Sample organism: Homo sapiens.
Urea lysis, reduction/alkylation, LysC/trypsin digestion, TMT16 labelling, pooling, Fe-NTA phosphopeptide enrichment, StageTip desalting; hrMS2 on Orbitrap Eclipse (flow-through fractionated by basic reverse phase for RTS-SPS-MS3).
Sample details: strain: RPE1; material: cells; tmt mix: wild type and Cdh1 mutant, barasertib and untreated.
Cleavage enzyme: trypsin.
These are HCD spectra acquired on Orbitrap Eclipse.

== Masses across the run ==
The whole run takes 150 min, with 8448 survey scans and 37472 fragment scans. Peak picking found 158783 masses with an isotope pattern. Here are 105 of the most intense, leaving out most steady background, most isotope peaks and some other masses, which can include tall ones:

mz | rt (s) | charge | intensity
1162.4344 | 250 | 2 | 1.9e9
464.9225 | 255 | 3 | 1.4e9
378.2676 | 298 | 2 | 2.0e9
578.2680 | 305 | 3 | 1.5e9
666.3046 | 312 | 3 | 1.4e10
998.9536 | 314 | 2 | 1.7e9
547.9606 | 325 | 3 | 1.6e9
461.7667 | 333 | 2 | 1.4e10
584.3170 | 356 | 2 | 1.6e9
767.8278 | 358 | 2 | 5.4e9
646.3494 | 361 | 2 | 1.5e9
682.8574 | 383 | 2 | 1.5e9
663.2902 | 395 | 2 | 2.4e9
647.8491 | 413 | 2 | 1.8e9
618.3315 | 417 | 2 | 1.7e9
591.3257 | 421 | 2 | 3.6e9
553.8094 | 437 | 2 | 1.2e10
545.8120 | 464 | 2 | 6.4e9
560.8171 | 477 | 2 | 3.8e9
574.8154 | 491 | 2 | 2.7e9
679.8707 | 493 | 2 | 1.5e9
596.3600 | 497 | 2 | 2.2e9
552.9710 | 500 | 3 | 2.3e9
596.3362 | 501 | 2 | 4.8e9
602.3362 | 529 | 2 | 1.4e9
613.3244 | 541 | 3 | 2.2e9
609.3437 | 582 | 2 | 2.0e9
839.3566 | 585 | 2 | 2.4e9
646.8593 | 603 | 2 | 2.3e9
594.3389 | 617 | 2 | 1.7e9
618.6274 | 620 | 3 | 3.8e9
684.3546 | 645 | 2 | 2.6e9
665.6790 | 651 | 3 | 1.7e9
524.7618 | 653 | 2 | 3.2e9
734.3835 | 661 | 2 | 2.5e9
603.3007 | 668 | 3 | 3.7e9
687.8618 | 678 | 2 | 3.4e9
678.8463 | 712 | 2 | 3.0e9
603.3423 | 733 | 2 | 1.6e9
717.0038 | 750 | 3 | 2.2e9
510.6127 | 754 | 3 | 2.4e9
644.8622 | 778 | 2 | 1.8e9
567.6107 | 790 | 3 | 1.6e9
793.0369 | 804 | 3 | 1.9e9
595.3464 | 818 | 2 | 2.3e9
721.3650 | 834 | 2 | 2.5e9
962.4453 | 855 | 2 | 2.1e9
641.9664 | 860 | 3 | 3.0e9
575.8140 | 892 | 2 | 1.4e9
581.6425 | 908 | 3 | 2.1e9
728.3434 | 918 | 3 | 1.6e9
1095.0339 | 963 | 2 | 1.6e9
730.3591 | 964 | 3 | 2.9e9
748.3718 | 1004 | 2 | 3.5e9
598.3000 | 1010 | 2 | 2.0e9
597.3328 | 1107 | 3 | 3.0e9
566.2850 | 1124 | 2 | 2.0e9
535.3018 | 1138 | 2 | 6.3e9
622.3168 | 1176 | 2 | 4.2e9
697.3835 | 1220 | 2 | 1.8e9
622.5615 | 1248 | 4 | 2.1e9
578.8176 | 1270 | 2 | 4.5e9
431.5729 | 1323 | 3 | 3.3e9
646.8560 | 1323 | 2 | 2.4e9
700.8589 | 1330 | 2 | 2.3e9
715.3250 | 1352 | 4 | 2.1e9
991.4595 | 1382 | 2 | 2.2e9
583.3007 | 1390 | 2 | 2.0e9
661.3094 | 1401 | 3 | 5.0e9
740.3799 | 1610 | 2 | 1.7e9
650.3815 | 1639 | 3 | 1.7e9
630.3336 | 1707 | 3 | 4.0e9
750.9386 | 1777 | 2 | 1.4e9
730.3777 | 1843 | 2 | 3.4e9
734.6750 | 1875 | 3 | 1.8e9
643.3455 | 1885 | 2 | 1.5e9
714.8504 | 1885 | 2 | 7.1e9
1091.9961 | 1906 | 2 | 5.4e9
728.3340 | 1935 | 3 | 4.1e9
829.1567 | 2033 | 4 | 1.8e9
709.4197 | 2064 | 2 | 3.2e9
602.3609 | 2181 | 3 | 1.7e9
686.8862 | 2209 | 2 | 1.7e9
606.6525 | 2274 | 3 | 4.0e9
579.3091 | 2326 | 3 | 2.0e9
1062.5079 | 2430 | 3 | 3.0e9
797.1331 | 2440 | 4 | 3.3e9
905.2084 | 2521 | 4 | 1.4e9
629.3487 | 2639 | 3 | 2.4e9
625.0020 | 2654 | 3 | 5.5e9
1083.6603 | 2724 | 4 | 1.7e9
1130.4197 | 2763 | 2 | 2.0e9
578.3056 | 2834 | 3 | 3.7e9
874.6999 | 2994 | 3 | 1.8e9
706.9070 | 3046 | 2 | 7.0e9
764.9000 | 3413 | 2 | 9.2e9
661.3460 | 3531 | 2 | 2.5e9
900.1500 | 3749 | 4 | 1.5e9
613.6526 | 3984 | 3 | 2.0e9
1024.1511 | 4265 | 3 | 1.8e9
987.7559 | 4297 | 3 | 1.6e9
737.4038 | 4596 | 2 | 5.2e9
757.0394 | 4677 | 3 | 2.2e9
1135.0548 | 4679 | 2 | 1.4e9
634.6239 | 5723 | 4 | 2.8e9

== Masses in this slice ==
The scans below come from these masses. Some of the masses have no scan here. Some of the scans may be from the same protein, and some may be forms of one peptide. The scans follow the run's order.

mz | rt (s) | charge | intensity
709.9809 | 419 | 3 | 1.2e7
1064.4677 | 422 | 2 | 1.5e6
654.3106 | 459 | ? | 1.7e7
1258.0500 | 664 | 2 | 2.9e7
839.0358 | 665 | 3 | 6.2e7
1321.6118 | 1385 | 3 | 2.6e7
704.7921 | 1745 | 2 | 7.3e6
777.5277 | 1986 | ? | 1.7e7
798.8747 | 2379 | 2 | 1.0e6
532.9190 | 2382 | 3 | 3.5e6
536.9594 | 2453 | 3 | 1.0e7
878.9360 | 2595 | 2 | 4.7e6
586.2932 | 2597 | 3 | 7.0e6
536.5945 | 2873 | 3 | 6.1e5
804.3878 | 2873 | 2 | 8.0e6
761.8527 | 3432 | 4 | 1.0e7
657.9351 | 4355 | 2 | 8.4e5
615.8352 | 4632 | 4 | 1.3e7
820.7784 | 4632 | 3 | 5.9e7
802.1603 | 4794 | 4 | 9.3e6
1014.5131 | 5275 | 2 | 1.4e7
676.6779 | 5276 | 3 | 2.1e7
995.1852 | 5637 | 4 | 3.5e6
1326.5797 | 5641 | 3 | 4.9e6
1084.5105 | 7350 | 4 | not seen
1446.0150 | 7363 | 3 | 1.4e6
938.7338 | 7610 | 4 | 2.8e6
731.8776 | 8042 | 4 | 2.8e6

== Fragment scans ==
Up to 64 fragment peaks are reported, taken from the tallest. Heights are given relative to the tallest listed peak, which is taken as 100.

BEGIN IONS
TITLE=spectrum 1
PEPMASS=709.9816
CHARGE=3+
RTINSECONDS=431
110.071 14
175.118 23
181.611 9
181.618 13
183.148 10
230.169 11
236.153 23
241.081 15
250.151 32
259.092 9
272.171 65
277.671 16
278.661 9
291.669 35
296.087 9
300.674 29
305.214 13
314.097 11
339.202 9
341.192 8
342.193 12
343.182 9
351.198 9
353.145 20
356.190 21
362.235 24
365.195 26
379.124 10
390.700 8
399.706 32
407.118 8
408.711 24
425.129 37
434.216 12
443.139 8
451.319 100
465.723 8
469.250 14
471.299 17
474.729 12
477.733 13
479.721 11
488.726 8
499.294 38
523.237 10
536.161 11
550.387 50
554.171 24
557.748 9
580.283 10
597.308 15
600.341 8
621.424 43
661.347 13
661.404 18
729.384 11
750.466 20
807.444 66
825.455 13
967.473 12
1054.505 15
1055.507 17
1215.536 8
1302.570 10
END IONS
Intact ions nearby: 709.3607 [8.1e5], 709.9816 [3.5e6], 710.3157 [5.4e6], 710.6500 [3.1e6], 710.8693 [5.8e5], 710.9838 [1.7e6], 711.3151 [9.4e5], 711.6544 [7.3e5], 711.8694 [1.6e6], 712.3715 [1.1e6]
Annotated peaks: 110.071 [immonium H], 175.118 [y1], 250.151 [b2^2], 272.171 [y2], 291.669 [b3-H2O^2], 300.674 [b3^2], 305.214 [tag ion], 339.202 [int. PLQ], 341.192 [y3-H3PO4], 356.190 [b4-H2O^2], 362.235 [b1], 365.195 [b4^2], 399.706 [b5-H2O^2], 408.711 [b5^2], 469.250 [y4-H3PO4], 471.299 [a2], 479.721 [b6-H2O^2], 488.726 [b6^2], 499.294 [b2], 523.237 [b7-H2O^2], 597.308 [y5-H3PO4], 600.341 [b3], 729.384 [b4], 807.444 [y7-H3PO4], 967.473 [y8-H3PO4], 1054.505 [y9-H3PO4], 1055.507 [y9-H3PO4+i]
Call: (+304.21)-GHTESC(+57.02)SC(+57.02)PLQQS(+79.97)PR (confident)

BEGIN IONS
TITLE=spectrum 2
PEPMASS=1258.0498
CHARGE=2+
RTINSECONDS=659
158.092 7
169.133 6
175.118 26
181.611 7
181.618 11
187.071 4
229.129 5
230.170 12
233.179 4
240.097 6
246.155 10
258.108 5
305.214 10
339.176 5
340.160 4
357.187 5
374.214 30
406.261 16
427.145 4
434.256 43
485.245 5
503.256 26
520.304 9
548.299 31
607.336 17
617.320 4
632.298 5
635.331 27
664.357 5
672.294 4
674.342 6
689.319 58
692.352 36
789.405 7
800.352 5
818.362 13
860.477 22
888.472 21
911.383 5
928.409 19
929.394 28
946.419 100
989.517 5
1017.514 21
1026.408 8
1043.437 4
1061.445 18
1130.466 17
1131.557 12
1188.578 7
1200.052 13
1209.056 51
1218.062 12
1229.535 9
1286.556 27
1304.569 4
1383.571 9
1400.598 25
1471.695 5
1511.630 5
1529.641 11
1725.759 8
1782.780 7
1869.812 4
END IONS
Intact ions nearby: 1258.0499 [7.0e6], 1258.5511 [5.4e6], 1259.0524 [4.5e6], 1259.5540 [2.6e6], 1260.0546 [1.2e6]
Annotated peaks: 158.092 [y1-NH3], 175.118 [y1], 187.071 [int. EG], 229.129 [y2-NH3], 240.097 [int. QE-H2O], 246.155 [y2], 258.108 [int. QE], 305.214 [tag ion], 357.187 [y3-NH3], 374.214 [y3], 406.261 [a1], 434.256 [b1], 485.245 [y4-H2O], 503.256 [y4], 520.304 [a2], 548.299 [b2], 607.336 [a3], 617.320 [b3-H2O], 632.298 [y5], 635.331 [b3], 664.357 [a4], 672.294 [y6-NH3], 674.342 [b4-H2O], 689.319 [y6], 692.352 [b4], 789.405 [b5], 800.352 [y7-H2O], 818.362 [y7], 860.477 [a6], 888.472 [b6], 928.409 [y8-H2O], 929.394 [y8-NH3], 946.419 [y8], 989.517 [a7], 1017.514 [b7], 1043.437 [y9-H2O], 1061.445 [y9], 1130.466 [y10-H3PO4], 1131.557 [b8], 1188.578 [b9], 1209.056 [precursor-H3PO4^2], 1229.535 [y11-H3PO4], 1286.556 [y12-H3PO4], 1400.598 [y13-H3PO4], 1471.695 [b12-H3PO4], 1529.641 [y14-H3PO4], 1725.759 [y16-H3PO4], 1782.780 [y17-H3PO4], 1869.812 [y18-H3PO4]
Call: (+304.21)-ENSGPVENGVS(+79.97)DQEGEEQAR (confident)

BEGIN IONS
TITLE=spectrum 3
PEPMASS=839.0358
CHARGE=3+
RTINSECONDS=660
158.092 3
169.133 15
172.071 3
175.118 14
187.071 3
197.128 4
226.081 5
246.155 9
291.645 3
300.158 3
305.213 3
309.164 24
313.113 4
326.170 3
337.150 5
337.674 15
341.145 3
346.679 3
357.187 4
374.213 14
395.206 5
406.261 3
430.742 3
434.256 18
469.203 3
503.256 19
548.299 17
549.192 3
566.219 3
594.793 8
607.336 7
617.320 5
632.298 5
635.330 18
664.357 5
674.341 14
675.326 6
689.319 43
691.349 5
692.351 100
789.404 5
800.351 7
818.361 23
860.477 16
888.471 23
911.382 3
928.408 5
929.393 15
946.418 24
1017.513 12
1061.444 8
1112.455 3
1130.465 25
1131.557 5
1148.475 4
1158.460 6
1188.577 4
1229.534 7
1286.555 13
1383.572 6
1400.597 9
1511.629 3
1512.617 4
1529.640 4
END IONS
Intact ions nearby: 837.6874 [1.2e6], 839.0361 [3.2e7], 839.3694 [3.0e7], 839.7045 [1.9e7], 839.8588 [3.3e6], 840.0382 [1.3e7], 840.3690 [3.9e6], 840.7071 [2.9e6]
Same neutral mass as scan 2, at another charge and at about the same time. The peaks in common include scan 2's y2, y3, y4, y5, y6, y7, y8 and y9.
Annotated peaks: 158.092 [y1-NH3], 169.133 [int. PV-CO], 172.071 [int. NG], 175.118 [y1], 187.071 [int. EG], 197.128 [int. PV], 246.155 [y2], 305.213 [tag ion], 326.170 [int. PVE], 357.187 [y3-NH3], 374.213 [y3], 406.261 [a1], 434.256 [b1], 503.256 [y4], 548.299 [b2], 607.336 [a3], 617.320 [b3-H2O], 632.298 [y5], 635.330 [b3], 664.357 [a4], 674.341 [b4-H2O], 675.326 [b4-NH3], 689.319 [y6], 692.351 [b4], 789.404 [b5], 800.351 [y7-H2O], 818.361 [y7], 860.477 [a6], 888.471 [b6], 928.408 [y8-H2O], 929.393 [y8-NH3], 946.418 [y8], 1017.513 [b7], 1061.444 [y9], 1130.465 [y10-H3PO4], 1131.557 [b8], 1188.577 [b9], 1229.534 [y11-H3PO4], 1286.555 [y12-H3PO4], 1400.597 [y13-H3PO4], 1529.640 [y14-H3PO4]
Call: (+304.21)-ENSGPVENGVS(+79.97)DQEGEEQAR (confident)

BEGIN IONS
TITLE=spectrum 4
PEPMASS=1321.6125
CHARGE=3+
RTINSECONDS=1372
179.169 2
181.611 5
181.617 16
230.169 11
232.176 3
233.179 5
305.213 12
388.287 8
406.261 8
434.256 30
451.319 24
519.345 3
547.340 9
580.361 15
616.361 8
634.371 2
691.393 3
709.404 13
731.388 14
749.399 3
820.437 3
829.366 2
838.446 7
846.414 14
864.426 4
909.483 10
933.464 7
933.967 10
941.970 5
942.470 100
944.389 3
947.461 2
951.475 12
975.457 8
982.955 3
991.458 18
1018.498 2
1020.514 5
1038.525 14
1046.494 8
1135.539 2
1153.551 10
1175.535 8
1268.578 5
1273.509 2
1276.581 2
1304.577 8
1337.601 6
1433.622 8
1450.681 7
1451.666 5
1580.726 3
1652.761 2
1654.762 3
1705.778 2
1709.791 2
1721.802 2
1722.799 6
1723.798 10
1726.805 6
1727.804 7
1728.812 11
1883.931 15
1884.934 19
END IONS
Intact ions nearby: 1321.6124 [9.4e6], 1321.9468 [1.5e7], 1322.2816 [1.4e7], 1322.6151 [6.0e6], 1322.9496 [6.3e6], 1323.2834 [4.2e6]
Annotated peaks: -
Call: unidentified

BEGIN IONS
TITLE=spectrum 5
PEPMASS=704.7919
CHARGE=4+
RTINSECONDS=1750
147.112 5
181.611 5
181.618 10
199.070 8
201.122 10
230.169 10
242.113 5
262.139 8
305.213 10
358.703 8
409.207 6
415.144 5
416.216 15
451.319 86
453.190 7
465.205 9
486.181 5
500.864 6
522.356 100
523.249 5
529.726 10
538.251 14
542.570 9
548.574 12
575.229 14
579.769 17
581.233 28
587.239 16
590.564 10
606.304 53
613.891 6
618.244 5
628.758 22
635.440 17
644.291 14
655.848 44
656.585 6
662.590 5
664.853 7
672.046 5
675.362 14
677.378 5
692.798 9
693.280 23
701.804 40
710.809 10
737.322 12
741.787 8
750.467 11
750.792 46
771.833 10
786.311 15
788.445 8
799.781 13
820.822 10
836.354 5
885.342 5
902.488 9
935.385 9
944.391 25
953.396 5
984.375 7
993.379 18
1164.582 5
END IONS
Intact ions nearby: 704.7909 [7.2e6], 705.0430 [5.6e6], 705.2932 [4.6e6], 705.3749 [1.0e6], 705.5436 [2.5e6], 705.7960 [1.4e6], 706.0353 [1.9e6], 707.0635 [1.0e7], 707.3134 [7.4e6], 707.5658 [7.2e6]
Annotated peaks: 305.213 [tag ion], 358.703 [b4-H3PO4^2], 416.216 [b5-H3PO4^2], 451.319 [y1], 465.205 [b5^2], 522.356 [y2], 529.726 [b6^2], 538.251 [b7-H3PO4^2], 587.239 [b7^2], 628.758 [b8-H3PO4^2], 635.440 [y3], 693.280 [b9-H3PO4^2], 750.467 [y4], 750.792 [b10-H3PO4^2], 786.311 [b11-H3PO4^2], 799.781 [b10^2], 993.379 [y14-NH3^2]
Call: (+304.21)-GRES(+79.97)DEDT(+79.97)EDAS(+79.97)ETDLAK(+304.21) (possible); alternatively (+304.21)-GRES(+79.97)DEDT(+79.97)EDASET(+79.97)DLAK(+304.21) (possible)

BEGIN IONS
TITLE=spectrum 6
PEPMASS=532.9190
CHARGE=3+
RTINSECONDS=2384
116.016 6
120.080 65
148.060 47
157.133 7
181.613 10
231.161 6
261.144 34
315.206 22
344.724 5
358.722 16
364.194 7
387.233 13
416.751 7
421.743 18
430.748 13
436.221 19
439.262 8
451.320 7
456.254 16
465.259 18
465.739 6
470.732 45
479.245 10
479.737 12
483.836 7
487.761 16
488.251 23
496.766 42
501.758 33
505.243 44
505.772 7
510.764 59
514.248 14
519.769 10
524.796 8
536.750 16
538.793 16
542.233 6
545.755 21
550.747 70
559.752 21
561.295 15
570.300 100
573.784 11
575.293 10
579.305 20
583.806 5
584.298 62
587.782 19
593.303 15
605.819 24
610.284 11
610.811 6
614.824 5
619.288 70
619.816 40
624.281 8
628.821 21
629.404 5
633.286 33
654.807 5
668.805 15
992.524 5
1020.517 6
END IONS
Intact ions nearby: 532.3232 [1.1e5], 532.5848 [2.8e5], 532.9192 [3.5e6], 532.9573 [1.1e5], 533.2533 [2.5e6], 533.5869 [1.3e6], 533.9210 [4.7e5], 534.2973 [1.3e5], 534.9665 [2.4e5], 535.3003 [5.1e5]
Annotated peaks: 120.080 [immonium F], 148.060 [y1], 231.161 [b1^2], 261.144 [y2], 315.206 [b3-H3PO4^2], 358.722 [b4-H3PO4^2], 364.194 [b3^2], 387.233 [b5-H3PO4^2], 430.748 [b6-H3PO4^2], 436.221 [b5^2], 470.732 [b6-H2O^2], 479.245 [y4], 479.737 [b6^2], 510.764 [b7-H3PO4^2], 550.747 [b7-H2O^2], 559.752 [b7^2], 584.298 [b8-H3PO4^2], 619.816 [b9-H3PO4^2], 624.281 [b8-H2O^2], 629.404 [b3-H3PO4], 633.286 [b8^2], 668.805 [b9^2], 1020.517 [b7-H3PO4]
Call: (+304.21)-RVS(+79.97)SGSC(+57.02)FALE (probable)

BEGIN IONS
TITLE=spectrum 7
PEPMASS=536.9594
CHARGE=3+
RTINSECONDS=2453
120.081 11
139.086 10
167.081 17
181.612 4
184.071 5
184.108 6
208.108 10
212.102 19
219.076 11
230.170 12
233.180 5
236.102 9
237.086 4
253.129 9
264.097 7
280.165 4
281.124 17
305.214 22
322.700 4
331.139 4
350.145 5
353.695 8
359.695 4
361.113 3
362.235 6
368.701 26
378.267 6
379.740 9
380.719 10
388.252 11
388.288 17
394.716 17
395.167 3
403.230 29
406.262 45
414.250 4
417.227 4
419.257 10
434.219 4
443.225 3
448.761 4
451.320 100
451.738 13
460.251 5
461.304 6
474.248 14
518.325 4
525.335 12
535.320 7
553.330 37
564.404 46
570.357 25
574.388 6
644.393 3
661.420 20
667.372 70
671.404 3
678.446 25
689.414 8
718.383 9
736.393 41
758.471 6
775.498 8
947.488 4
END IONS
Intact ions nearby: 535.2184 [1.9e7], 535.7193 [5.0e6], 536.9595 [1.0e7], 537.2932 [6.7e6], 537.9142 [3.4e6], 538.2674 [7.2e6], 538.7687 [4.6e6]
Annotated peaks: 120.081 [immonium F], 184.108 [int. PN-CO], 212.102 [int. PN], 305.214 [tag ion], 378.267 [a1], 379.740 [y4-NH3^2], 388.252 [y4^2], 406.262 [b1], 451.320 [y1], 525.335 [a2], 535.320 [b2-H2O], 553.330 [b2], 564.404 [y2], 661.420 [y3-NH3], 667.372 [b3], 678.446 [y3], 736.393 [b4-H3PO4], 758.471 [y4-NH3], 775.498 [y4], 947.488 [b6-H3PO4]
Call: (+304.21)-TFNS(+79.97)PNLK(+304.21) (confident)

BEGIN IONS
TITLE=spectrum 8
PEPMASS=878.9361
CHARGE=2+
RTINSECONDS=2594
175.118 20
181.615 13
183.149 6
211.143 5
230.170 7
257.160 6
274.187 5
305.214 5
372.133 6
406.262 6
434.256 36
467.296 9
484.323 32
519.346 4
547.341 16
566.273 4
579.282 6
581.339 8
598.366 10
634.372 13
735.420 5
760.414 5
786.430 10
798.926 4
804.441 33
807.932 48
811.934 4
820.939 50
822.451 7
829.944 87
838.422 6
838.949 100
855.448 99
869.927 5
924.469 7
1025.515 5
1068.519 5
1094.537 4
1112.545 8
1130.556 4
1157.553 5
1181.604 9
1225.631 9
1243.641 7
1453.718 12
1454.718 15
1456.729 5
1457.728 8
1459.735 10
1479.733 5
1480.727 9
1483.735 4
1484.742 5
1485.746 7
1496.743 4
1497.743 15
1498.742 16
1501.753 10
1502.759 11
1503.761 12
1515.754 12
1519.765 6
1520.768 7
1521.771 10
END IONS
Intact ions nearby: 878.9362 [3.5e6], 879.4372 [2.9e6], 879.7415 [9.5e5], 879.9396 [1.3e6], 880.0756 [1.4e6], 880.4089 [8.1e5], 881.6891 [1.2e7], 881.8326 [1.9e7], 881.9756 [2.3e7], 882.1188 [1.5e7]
Annotated peaks: 175.118 [y1], 183.149 [int. PI-CO], 211.143 [int. PI], 257.160 [y2-NH3], 274.187 [y2], 305.214 [tag ion], 372.133 [int. PC(+57.02)N], 406.262 [a1], 434.256 [b1], 467.296 [y4-NH3], 484.323 [y4], 519.346 [a2], 547.341 [b2], 581.339 [y5-NH3], 598.366 [y5], 634.372 [b3], 735.420 [b4], 804.441 [b5-H3PO4], 829.944 [precursor-H3PO4^2], 838.422 [y7-NH3], 855.448 [y7], 869.927 [precursor-H2O^2], 924.469 [y8-H3PO4], 1025.515 [y9-H3PO4], 1112.545 [y10-H3PO4], 1225.631 [y11-H3PO4]
Call: (+304.21)-ELSTS(+79.97)PC(+57.02)NPIVR (confident)

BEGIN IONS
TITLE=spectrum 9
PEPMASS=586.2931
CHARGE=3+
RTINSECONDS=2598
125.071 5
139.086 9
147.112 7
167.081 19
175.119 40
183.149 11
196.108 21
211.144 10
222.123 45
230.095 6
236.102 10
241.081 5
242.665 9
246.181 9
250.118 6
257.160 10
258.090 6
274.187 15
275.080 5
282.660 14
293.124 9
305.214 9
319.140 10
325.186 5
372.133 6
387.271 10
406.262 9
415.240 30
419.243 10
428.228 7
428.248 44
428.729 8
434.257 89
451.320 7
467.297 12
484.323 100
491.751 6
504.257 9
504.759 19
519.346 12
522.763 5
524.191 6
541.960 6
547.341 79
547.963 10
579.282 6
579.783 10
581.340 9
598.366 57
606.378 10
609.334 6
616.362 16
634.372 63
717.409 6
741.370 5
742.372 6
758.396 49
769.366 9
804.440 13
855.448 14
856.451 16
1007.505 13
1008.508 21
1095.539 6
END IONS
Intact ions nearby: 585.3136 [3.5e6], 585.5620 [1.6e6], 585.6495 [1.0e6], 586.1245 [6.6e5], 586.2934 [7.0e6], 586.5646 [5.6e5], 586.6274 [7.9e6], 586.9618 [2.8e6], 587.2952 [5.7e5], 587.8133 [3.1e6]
Same neutral mass as scan 8, in a different charge state and at about the same time. Shared peaks include scan 8's b1, b2, b3, y1, y2, y4, y5 and y7.
Annotated peaks: 175.119 [y1], 183.149 [int. PI-CO], 211.144 [int. PI], 230.095 [int. PC(+57.02)-CO], 242.665 [y4^2], 257.160 [y2-NH3], 258.090 [int. PC(+57.02)], 274.187 [y2], 275.080 [int. C(+57.02)N], 305.214 [tag ion], 325.186 [int. NPI], 372.133 [int. PC(+57.02)N], 387.271 [y3], 406.262 [a1], 428.228 [y7^2], 434.257 [b1], 467.297 [y4-NH3], 484.323 [y4], 519.346 [a2], 547.341 [b2], 581.340 [y5-NH3], 598.366 [y5], 606.378 [a3], 616.362 [b3-H2O], 634.372 [b3], 717.409 [b4-H2O], 741.370 [y6-NH3], 758.396 [y6], 804.440 [b5-H3PO4], 855.448 [y7]
Call: (+304.21)-ELSTS(+79.97)PC(+57.02)NPIVR (probable); alternatively (+304.21)-ELST(+79.97)SPC(+57.02)NPIVR (unlikely)

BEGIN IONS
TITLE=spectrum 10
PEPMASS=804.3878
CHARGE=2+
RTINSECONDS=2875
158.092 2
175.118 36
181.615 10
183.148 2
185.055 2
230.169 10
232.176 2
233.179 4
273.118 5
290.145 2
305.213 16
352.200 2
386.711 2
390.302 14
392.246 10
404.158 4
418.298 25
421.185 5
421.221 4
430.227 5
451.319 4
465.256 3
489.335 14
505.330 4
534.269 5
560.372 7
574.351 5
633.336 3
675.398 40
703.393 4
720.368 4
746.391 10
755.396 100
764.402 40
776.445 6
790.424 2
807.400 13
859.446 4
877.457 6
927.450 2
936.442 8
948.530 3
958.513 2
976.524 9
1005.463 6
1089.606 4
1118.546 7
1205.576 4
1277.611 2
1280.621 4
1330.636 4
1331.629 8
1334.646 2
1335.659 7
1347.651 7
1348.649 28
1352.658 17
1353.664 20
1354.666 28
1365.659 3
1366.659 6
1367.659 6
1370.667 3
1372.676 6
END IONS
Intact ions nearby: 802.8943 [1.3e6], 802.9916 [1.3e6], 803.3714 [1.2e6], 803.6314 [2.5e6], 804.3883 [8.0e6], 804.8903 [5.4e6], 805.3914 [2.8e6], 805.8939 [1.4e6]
Annotated peaks: 158.092 [y1-NH3], 175.118 [y1], 273.118 [y2-NH3], 290.145 [y2], 305.213 [tag ion], 392.246 [b1], 404.158 [y3-NH3], 421.185 [y3], 505.330 [b2], 534.269 [y4], 574.351 [b3-H3PO4], 633.336 [y5], 703.393 [b4-H3PO4], 720.368 [y6], 755.396 [precursor-H3PO4^2], 790.424 [b5-H3PO4], 807.400 [y7], 877.457 [b6-H3PO4], 936.442 [y8], 976.524 [b7-H3PO4], 1005.463 [y9-H3PO4], 1089.606 [b8-H3PO4], 1118.546 [y10-H3PO4]
Call: (+304.21)-SLS(+79.97)ESSVIMDR (confident)

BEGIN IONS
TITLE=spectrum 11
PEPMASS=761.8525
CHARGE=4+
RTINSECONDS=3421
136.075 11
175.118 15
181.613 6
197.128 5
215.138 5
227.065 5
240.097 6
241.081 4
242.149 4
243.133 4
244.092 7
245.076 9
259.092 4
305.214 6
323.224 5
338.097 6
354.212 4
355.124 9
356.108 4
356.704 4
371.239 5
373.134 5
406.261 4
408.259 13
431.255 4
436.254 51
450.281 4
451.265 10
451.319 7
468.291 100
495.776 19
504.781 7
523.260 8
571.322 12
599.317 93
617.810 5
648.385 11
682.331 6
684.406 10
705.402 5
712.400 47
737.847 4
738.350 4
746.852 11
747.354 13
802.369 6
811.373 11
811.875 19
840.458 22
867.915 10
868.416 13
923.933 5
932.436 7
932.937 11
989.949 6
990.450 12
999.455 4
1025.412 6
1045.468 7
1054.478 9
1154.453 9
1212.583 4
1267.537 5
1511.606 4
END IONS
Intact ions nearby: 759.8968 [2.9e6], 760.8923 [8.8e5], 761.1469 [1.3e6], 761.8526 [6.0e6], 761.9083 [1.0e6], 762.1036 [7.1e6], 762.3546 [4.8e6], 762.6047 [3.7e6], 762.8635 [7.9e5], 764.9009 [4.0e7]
Annotated peaks: 136.075 [immonium Y], 175.118 [y1], 197.128 [int. PV], 215.138 [int. EL-CO], 227.065 [int. DE-H2O], 241.081 [int. EE-H2O], 242.149 [int. LQ], 243.133 [int. EL], 244.092 [int. QD], 245.076 [int. DE], 259.092 [int. EE], 305.214 [tag ion], 354.212 [y3-NH3], 355.124 [int. QDE-H2O], 371.239 [y3], 373.134 [int. QDE], 408.259 [a1], 431.255 [y8-H3PO4^2], 436.254 [b1], 450.281 [y4-H2O], 451.265 [y4-NH3], 468.291 [y4], 495.776 [y9-H3PO4^2], 571.322 [a2], 599.317 [b2], 617.810 [y11-H3PO4^2], 648.385 [y6-H3PO4], 682.331 [y12-H3PO4^2], 684.406 [a3], 705.402 [y7-H3PO4], 712.400 [b3], 746.852 [y13-H3PO4^2], 747.354 [y13-H3PO4^2+i], 811.373 [y14-H3PO4^2], 811.875 [y14-H3PO4^2+i], 840.458 [b4], 867.915 [y15-H3PO4^2], 868.416 [y15-H3PO4^2+i], 932.436 [y16-H3PO4^2], 932.937 [y16-H3PO4^2+i], 989.949 [y17-H3PO4^2], 990.450 [y17-H3PO4^2+i], 1212.583 [b7]
Call: (+304.21)-MYLQQDELEEEEDERGPT(+79.97)PPVR (confident)

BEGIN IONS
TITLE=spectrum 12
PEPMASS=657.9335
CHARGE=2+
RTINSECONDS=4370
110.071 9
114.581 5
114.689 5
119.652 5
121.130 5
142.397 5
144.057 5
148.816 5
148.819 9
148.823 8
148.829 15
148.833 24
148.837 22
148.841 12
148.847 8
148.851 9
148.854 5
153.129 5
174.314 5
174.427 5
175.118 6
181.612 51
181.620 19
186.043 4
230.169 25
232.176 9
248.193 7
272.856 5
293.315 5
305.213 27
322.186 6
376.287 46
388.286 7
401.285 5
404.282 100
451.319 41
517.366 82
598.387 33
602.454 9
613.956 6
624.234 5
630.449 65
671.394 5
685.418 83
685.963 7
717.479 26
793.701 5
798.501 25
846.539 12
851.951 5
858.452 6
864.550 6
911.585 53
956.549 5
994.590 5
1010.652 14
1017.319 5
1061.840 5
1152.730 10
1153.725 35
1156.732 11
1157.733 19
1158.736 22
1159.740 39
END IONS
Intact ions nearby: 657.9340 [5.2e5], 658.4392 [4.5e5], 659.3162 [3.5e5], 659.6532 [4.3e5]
Annotated peaks: 175.118 [y1], 305.213 [tag ion], 376.287 [a1], 404.282 [b1], 517.366 [b2], 798.501 [y7], 911.585 [y8]
Call: (+304.21)-VIVGTIRPR (likely)

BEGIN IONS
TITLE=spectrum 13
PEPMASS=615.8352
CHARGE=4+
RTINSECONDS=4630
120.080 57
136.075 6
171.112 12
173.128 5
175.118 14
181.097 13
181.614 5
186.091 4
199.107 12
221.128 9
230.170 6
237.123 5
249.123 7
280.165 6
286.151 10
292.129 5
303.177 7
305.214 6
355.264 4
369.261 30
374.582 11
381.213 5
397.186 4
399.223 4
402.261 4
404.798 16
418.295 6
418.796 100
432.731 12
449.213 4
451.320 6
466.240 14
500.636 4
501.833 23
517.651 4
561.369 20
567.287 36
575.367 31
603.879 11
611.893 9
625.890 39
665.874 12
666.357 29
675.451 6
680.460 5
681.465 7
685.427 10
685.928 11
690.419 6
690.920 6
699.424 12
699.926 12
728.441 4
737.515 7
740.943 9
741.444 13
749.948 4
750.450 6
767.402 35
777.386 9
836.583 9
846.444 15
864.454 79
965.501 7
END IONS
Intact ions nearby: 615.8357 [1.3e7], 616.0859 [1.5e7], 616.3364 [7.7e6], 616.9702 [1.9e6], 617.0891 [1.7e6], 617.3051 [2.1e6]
Annotated peaks: 120.080 [immonium F], 136.075 [immonium Y], 171.112 [int. TP-CO], 175.118 [y1], 181.097 [int. TP-H2O], 199.107 [int. TP], 221.128 [int. FT-CO], 249.123 [int. FT], 286.151 [y2-NH3], 292.129 [int. YQ], 303.177 [y2], 305.214 [tag ion], 369.261 [b1^2], 399.223 [int. TPTV], 418.796 [b2^2], 432.731 [y7^2], 449.213 [y3-NH3], 466.240 [y3], 501.833 [b4-H3PO4^2], 567.287 [y4], 575.367 [b5-H3PO4^2], 625.890 [b6-H3PO4^2], 665.874 [b6-H2O^2], 666.357 [y5], 699.424 [b7-H3PO4^2], 699.926 [b7-H3PO4^2+i], 737.515 [b1], 749.948 [b8-H3PO4^2], 750.450 [b8-H3PO4^2+i], 767.402 [y6], 836.583 [b2], 846.444 [y7-H2O], 864.454 [y7], 965.501 [y8]
Call: (+304.21)-K(+304.21)VPS(+79.97)FTFTPTVTYQR (confident)

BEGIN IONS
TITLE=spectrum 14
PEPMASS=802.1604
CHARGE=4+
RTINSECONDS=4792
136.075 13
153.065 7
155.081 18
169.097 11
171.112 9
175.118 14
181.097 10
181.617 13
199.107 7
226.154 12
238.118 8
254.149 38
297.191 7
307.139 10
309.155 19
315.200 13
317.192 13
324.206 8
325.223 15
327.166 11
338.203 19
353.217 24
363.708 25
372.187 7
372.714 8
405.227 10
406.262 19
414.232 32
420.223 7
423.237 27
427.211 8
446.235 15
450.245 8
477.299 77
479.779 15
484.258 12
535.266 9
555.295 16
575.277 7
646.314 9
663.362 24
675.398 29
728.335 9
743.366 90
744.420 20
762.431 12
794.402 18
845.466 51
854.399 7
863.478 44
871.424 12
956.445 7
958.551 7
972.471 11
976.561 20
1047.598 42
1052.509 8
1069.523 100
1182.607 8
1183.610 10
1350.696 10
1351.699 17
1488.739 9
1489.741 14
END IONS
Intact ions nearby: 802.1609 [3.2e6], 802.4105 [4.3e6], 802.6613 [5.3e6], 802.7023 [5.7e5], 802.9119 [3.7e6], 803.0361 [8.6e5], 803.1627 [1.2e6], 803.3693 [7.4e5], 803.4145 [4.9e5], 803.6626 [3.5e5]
Annotated peaks: 155.081 [int. PG], 169.097 [int. AP], 171.112 [int. PT-CO], 175.118 [y1], 181.097 [int. PT-H2O], 199.107 [int. PT], 254.149 [int. PGV], 309.155 [int. PTQ-H2O], 317.192 [y3], 327.166 [int. PTQ], 353.217 [int. PGVV], 372.187 [y7^2], 406.262 [b1], 427.211 [y8-H2O^2], 446.235 [y4], 477.299 [b2], 484.258 [int. PGVVM], 535.266 [y10^2], 555.295 [int. PGVVMA], 575.277 [y5], 646.314 [y6], 675.398 [b4], 743.366 [y7], 744.420 [b5-H2O], 762.431 [b5], 845.466 [b6-H2O], 854.399 [y8-NH3], 863.478 [b6], 871.424 [y8], 958.551 [b7-H2O], 972.471 [y9], 976.561 [b7], 1047.598 [b8], 1069.523 [y10], 1182.607 [y11], 1183.610 [y11+i], 1350.696 [y13], 1351.699 [y28-H3PO4^2]
Call: (+304.21)-TAPTSTIAPGVVMASS(+79.97)PALPTQPAEEAAR (likely); alternatively (+304.21)-TAPTSTIAPGVVMAS(+79.97)SPALPTQPAEEAAR (unlikely)

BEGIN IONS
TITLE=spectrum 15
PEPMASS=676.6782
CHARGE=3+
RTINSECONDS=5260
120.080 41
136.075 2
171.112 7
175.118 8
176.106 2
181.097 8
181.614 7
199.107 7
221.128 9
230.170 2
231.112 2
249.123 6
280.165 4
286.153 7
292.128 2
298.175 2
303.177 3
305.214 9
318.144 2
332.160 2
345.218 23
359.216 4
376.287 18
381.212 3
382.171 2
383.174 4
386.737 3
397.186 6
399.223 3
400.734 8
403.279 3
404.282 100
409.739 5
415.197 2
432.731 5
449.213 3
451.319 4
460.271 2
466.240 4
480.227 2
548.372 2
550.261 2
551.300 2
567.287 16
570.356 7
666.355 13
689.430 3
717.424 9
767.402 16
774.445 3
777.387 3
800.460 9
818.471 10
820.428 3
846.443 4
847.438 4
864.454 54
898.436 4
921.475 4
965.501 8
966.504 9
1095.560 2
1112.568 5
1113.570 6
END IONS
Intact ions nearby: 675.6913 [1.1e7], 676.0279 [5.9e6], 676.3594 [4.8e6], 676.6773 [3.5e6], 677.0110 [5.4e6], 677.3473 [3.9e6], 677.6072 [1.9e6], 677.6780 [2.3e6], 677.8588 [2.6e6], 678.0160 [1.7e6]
Against scan 13, the neutral mass is about 432.30 Da lighter. The peaks in common include that scan's y2, y3, y4, y5, y6, y7, y7^2 and y8. Shifted by that mass: scan 13's b2 to 404.282 (b1 here).
Annotated peaks: 120.080 [immonium F], 136.075 [immonium Y], 171.112 [int. TP-CO], 175.118 [y1], 181.097 [int. TP-H2O], 199.107 [int. TP], 221.128 [int. FT-CO], 231.112 [int. FT-H2O], 249.123 [int. FT], 280.165 [int. PTV-H2O], 286.153 [y2-NH3], 292.128 [int. YQ], 298.175 [int. PTV], 303.177 [y2], 305.214 [tag ion], 376.287 [a1], 399.223 [int. TPTV], 404.282 [b1], 432.731 [y7^2], 449.213 [y3-NH3], 466.240 [y3], 550.261 [y4-NH3], 567.287 [y4], 570.356 [b3-H3PO4], 666.355 [y5], 717.424 [b4-H3PO4], 767.402 [y6], 818.471 [b5-H3PO4], 846.443 [y7-H2O], 864.454 [y7], 898.436 [b5-H2O], 965.501 [y8], 966.504 [y8+i], 1112.568 [y9], 1113.570 [y9+i]
Call: (+304.21)-VPS(+79.97)FTFTPTVTYQR (confident)

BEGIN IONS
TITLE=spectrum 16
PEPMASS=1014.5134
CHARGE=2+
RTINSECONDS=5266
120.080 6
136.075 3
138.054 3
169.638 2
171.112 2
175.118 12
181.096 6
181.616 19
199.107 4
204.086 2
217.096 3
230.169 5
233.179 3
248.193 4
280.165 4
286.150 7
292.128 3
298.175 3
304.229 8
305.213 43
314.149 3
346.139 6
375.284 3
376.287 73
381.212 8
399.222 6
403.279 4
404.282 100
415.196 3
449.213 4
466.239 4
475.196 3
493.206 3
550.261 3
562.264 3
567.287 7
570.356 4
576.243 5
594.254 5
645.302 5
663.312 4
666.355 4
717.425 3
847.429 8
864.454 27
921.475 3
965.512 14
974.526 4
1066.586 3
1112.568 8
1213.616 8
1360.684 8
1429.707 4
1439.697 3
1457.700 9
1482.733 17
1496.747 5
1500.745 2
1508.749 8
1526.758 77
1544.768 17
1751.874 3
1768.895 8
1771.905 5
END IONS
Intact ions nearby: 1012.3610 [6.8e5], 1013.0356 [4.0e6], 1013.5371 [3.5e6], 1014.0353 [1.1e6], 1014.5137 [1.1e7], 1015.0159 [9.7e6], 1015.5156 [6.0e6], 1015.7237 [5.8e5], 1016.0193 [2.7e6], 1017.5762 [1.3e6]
The same neutral mass as scan 15, in a different charge state and at about the same time. Recurring here: that scan's b1, y1, y3, y4, y5, y7 and y9.
Annotated peaks: 120.080 [immonium F], 136.075 [immonium Y], 171.112 [int. TP-CO], 175.118 [y1], 181.096 [int. TP-H2O], 199.107 [int. TP], 280.165 [int. PTV-H2O], 286.150 [y2-NH3], 292.128 [int. YQ], 298.175 [int. PTV], 305.213 [tag ion], 376.287 [a1], 399.222 [int. TPTV], 404.282 [b1], 449.213 [y3-NH3], 466.239 [y3], 550.261 [y4-NH3], 567.287 [y4], 570.356 [b3-H3PO4], 666.355 [y5], 717.425 [b4-H3PO4], 847.429 [y7-NH3], 864.454 [y7], 1066.586 [b7-H3PO4], 1112.568 [y9], 1213.616 [y10], 1360.684 [y11], 1429.707 [y12-H3PO4], 1526.758 [y13-H3PO4], 1544.768 [b11-H2O]
Call: (+304.21)-VPS(+79.97)FTFTPTVTYQR (confident)

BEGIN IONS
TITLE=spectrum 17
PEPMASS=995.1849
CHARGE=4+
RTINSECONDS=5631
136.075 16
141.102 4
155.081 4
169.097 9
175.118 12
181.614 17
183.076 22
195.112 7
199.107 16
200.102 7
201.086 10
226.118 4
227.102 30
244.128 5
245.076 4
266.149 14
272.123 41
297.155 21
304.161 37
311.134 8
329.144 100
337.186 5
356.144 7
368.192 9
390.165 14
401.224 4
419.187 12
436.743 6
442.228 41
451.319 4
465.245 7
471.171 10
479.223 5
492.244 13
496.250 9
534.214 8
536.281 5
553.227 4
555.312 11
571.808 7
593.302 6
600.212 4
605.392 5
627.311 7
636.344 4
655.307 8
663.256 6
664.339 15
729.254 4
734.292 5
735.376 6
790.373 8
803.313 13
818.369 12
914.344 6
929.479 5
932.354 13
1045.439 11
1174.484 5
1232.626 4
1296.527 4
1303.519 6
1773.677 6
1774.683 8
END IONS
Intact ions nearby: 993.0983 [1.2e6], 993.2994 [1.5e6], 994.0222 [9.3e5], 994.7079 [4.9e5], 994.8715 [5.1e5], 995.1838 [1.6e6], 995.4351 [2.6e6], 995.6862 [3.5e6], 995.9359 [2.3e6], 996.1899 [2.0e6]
Annotated peaks: 136.075 [immonium Y], 141.102 [int. AP-CO], 169.097 [int. AP], 175.118 [y1], 183.076 [b2-H2O], 195.112 [int. PP], 199.107 [int. PE-CO], 200.102 [int. AQ], 201.086 [b2], 226.118 [int. GAP], 227.102 [int. PE], 244.128 [a3], 245.076 [int. ED], 266.149 [int. PAP], 272.123 [b3], 297.155 [int. PAQ], 304.161 [y2], 311.134 [b4-H2O], 329.144 [b4], 337.186 [int. APAP], 356.144 [int. PEE], 368.192 [int. APAQ], 390.165 [int. PEY], 419.187 [y3], 442.228 [b5], 465.245 [int. PAPAQ], 471.171 [int. PEED], 492.244 [int. PPAPE], 496.250 [int. PAQAGA], 534.214 [y4], 536.281 [int. PAPAQA], 553.227 [int. PEYY], 555.312 [b6], 600.212 [int. PEEDE], 655.307 [int. PPAPEY], 663.256 [y5], 729.254 [int. PEEDEE], 734.292 [y6], 803.313 [y7-H3PO4], 932.354 [y8-H3PO4], 1045.439 [y9-H3PO4], 1174.484 [y10-H3PO4], 1303.519 [y11-H3PO4], 1773.677 [y15-H3PO4], 1774.683 [y15-H3PO4+i]
Call: (+42.01)-SAAGLLAPAPAQAGAPPAPEYYPEEDEELES(+79.97)AEDDER (probable)

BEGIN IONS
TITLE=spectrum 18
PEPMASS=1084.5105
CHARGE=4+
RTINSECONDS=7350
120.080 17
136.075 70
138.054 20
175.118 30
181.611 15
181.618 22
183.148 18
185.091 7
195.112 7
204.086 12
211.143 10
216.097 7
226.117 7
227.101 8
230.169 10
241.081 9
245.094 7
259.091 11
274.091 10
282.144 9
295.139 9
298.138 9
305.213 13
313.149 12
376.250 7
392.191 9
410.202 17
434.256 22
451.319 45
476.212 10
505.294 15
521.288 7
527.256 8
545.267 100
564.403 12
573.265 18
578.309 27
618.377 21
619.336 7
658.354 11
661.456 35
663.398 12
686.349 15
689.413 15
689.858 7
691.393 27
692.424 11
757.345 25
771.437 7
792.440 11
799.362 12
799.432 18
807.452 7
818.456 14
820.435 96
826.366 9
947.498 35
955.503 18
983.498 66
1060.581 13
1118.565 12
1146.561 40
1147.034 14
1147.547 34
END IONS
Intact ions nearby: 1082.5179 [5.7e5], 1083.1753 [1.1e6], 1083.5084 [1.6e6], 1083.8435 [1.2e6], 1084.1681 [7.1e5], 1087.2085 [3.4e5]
Annotated peaks: 136.075 [immonium Y], 175.118 [y1], 183.148 [int. LP-CO], 185.091 [int. PS], 195.112 [int. PP], 211.143 [int. LP], 216.097 [int. SQ], 282.144 [int. PPS], 295.139 [int. PSQ-H2O], 305.213 [tag ion], 313.149 [int. PSQ], 410.202 [int. PPSQ], 434.256 [b1], 476.212 [int. PSQY], 521.288 [b2], 527.256 [y5-H2O], 545.267 [y5], 573.265 [int. PPSQY], 578.309 [b3], 663.398 [a4], 686.349 [int. PPSQYL], 691.393 [b4], 757.345 [y7], 792.440 [a5], 799.362 [y15-H3PO4^2], 820.435 [b5], 826.366 [y8-H3PO4], 955.503 [a6], 983.498 [b6], 1118.565 [a7], 1146.561 [b7], 1147.034 [y21-H3PO4^2]
Call: (+304.21)-ESGLEYYPPSQYLLPILEQDGIENSRDS(+79.97)PDGPTDR (probable); alternatively (+304.21)-ESGLEYYPPSQYLLPILEQDGIENS(+79.97)RDSPDGPTDR (unlikely)

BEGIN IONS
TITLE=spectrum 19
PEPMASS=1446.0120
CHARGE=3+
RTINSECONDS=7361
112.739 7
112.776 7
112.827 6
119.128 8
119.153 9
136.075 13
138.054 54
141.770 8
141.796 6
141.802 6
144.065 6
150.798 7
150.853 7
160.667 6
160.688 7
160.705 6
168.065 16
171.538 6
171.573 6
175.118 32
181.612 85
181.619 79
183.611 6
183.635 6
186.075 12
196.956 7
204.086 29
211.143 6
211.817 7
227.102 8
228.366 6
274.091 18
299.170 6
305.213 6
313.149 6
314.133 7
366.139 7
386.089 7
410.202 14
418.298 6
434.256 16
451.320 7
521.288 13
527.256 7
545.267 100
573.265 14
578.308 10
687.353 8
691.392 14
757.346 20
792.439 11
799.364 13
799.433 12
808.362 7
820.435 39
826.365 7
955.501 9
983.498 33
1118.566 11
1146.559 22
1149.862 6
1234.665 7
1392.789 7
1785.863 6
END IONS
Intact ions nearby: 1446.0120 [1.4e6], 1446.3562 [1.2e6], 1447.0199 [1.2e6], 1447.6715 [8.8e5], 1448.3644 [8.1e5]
Annotated peaks: 136.075 [immonium Y], 175.118 [y1], 305.213 [tag ion], 313.149 [int. PSQ], 314.133 [int. PTD], 410.202 [int. PPSQ], 434.256 [b1], 521.288 [b2], 527.256 [y5-H2O], 545.267 [y5], 573.265 [int. PPSQY], 578.308 [b3], 691.392 [b4], 757.346 [y7], 792.439 [a5], 799.364 [y15-H3PO4^2], 820.435 [b5], 826.365 [y8-H3PO4], 955.501 [a6], 983.498 [b6], 1118.566 [a7], 1146.559 [b7]
Call: (+304.21)-ESGLEYYPPSQYLLPILEQDGIENSRDS(+79.97)PDGPTDR with an M+1 precursor (likely)

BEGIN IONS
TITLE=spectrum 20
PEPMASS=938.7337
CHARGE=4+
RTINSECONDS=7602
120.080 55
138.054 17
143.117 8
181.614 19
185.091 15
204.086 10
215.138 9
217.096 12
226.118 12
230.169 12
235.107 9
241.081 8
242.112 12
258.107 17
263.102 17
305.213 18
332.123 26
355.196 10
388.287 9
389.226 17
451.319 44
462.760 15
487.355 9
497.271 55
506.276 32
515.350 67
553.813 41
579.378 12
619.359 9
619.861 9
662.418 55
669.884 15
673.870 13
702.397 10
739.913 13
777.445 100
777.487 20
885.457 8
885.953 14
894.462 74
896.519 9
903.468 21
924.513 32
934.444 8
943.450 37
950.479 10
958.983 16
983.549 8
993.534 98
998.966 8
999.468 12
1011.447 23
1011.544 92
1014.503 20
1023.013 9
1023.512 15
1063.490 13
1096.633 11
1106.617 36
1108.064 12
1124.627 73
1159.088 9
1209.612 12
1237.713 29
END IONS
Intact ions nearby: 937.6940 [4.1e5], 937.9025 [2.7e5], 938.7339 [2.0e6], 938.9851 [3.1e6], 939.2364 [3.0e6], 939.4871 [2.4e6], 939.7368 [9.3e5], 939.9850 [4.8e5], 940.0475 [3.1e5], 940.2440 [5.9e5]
Annotated peaks: 120.080 [immonium F], 215.138 [int. IT], 217.096 [int. FS-H2O], 226.118 [int. PQ], 235.107 [int. FS], 258.107 [int. QE], 263.102 [int. FD], 305.213 [tag ion], 451.319 [y1], 487.355 [a2], 515.350 [b2], 579.378 [y2], 662.418 [b3], 673.870 [y9-H3PO4^2], 777.445 [b4], 894.462 [y13-H3PO4^2], 896.519 [a5], 924.513 [b5], 934.444 [y13-H2O^2], 943.450 [y13^2], 958.983 [y14-H3PO4^2], 983.549 [a6], 993.534 [b6-H2O], 998.966 [y14-H2O^2], 999.468 [y14-H2O^2+i], 1011.544 [b6], 1023.013 [y15-H3PO4^2], 1023.512 [y15-H3PO4^2+i], 1063.490 [y15-NH3^2], 1096.633 [a7], 1106.617 [b7-H2O], 1108.064 [y17-H3PO4^2], 1124.627 [b7], 1237.713 [b8]
Call: (+304.21)-PLFDFSLITTGIQEPQTDETRNS(+79.97)PTQK(+304.21) (likely); alternatively (+304.21)-PLFDFSLITTGIQEPQTDET(+79.97)RNSPTQK(+304.21) (unlikely)

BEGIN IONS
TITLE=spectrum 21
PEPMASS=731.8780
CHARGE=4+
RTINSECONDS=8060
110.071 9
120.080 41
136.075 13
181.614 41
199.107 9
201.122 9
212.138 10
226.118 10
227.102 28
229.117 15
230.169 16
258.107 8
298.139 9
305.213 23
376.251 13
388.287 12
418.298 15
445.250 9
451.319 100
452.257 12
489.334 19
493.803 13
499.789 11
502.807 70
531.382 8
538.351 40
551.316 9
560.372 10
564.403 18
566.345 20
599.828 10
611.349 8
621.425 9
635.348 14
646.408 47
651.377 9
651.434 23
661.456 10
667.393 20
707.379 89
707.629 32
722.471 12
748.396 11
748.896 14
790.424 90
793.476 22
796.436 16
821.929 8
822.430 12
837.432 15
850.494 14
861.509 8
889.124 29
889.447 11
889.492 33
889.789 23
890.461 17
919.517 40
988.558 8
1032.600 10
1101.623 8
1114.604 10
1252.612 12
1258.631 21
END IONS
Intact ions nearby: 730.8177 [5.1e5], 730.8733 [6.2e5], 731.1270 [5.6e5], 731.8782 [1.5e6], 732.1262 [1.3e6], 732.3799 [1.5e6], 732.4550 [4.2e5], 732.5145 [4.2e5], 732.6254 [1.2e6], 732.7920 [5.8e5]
Annotated peaks: 120.080 [immonium F], 305.213 [tag ion], 376.251 [b1], 451.319 [y1], 489.334 [b2], 560.372 [b3], 566.345 [y2], 667.393 [y3], 790.424 [b5], 796.436 [y4], 889.492 [b6], 988.558 [b7], 1114.604 [b9-H2O]
Call: (+304.21)-ALADDVVGSVLDC(+57.02)FSFQETDK(+304.21) (confident)

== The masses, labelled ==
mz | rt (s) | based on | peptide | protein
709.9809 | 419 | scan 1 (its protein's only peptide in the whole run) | (+304.21)-GHTESC(+57.02)SC(+57.02)PLQQS(+79.97)PR | PDE5A (rests on one peptide)
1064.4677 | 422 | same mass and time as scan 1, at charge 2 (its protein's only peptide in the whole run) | (+304.21)-GHTESC(+57.02)SC(+57.02)PLQQS(+79.97)PR | PDE5A (rests on one peptide)
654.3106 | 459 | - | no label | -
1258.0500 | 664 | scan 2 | (+304.21)-ENSGPVENGVS(+79.97)DQEGEEQAR | GEMIN5
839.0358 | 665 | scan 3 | (+304.21)-ENSGPVENGVS(+79.97)DQEGEEQAR | GEMIN5
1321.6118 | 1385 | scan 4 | no label | -
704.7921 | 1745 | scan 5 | (+304.21)-GRES(+79.97)DEDT(+79.97)EDAS(+79.97)ETDLAK(+304.21) (site uncertain) | SUDS3
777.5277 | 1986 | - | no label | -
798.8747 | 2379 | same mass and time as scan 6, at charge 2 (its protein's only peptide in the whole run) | (+304.21)-RVS(+79.97)SGSC(+57.02)FALE | MTCH1 (rests on one peptide)
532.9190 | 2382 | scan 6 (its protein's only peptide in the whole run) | (+304.21)-RVS(+79.97)SGSC(+57.02)FALE | MTCH1 (rests on one peptide)
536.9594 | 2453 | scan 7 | (+304.21)-TFNS(+79.97)PNLK(+304.21) | ROBO1
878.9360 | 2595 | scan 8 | (+304.21)-ELSTS(+79.97)PC(+57.02)NPIVR | ZNF106
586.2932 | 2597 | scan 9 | (+304.21)-ELSTS(+79.97)PC(+57.02)NPIVR (site uncertain) | ZNF106
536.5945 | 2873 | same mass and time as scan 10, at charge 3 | (+304.21)-SLS(+79.97)ESSVIMDR | ZNF106
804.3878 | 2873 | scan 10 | (+304.21)-SLS(+79.97)ESSVIMDR | ZNF106
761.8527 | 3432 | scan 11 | (+304.21)-MYLQQDELEEEEDERGPT(+79.97)PPVR | ROBO1
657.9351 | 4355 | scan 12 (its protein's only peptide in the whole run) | (+304.21)-VIVGTIRPR (uncertain) | RAB34, if the peptide is right (rests on one peptide)
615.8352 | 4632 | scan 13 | (+304.21)-K(+304.21)VPS(+79.97)FTFTPTVTYQR | ROBO1
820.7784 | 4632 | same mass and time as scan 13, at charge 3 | (+304.21)-K(+304.21)VPS(+79.97)FTFTPTVTYQR | ROBO1
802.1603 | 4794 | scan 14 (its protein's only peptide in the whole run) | (+304.21)-TAPTSTIAPGVVMASS(+79.97)PALPTQPAEEAAR (site uncertain) | CREB1 (rests on one peptide)
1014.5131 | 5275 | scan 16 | (+304.21)-VPS(+79.97)FTFTPTVTYQR | ROBO1
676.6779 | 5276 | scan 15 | (+304.21)-VPS(+79.97)FTFTPTVTYQR | ROBO1
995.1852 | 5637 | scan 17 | (+42.01)-SAAGLLAPAPAQAGAPPAPEYYPEEDEELES(+79.97)AEDDER | SUDS3
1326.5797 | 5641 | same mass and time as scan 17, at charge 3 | (+42.01)-SAAGLLAPAPAQAGAPPAPEYYPEEDEELES(+79.97)AEDDER | SUDS3
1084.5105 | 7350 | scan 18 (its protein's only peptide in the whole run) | (+304.21)-ESGLEYYPPSQYLLPILEQDGIENSRDS(+79.97)PDGPTDR (site uncertain) | LRSAM1 (rests on one peptide)
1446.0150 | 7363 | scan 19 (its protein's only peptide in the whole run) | (+304.21)-ESGLEYYPPSQYLLPILEQDGIENSRDS(+79.97)PDGPTDR with an M+1 precursor (uncertain) | LRSAM1, if the peptide is right (rests on one peptide)
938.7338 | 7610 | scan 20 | (+304.21)-PLFDFSLITTGIQEPQTDETRNS(+79.97)PTQK(+304.21) (site uncertain) | ZNF106
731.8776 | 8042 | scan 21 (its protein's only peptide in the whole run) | (+304.21)-ALADDVVGSVLDC(+57.02)FSFQETDK(+304.21) | TBCD (rests on one peptide)

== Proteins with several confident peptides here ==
- Scans 5 and 17: 2 peptides of Sin3 histone deacetylase corepressor complex component SDS3 (SUDS3, Q9H7L9). These scans cover residues 2-38 and 42-59 of its 328 residues.
- Scans 7, 11, 13, 15 and 16: 4 peptides of Roundabout homolog 1 (ROBO1, Q9Y6N7). These scans cover residues 937-951, 1052-1059 and 1223-1244 of its 1651 residues.
- Scans 8, 9, 10 and 20: 3 peptides of Zinc finger protein 106 (ZNF106, Q9H2Y7). These scans cover residues 378-404, 637-648 and 859-869 of its 1883 residues.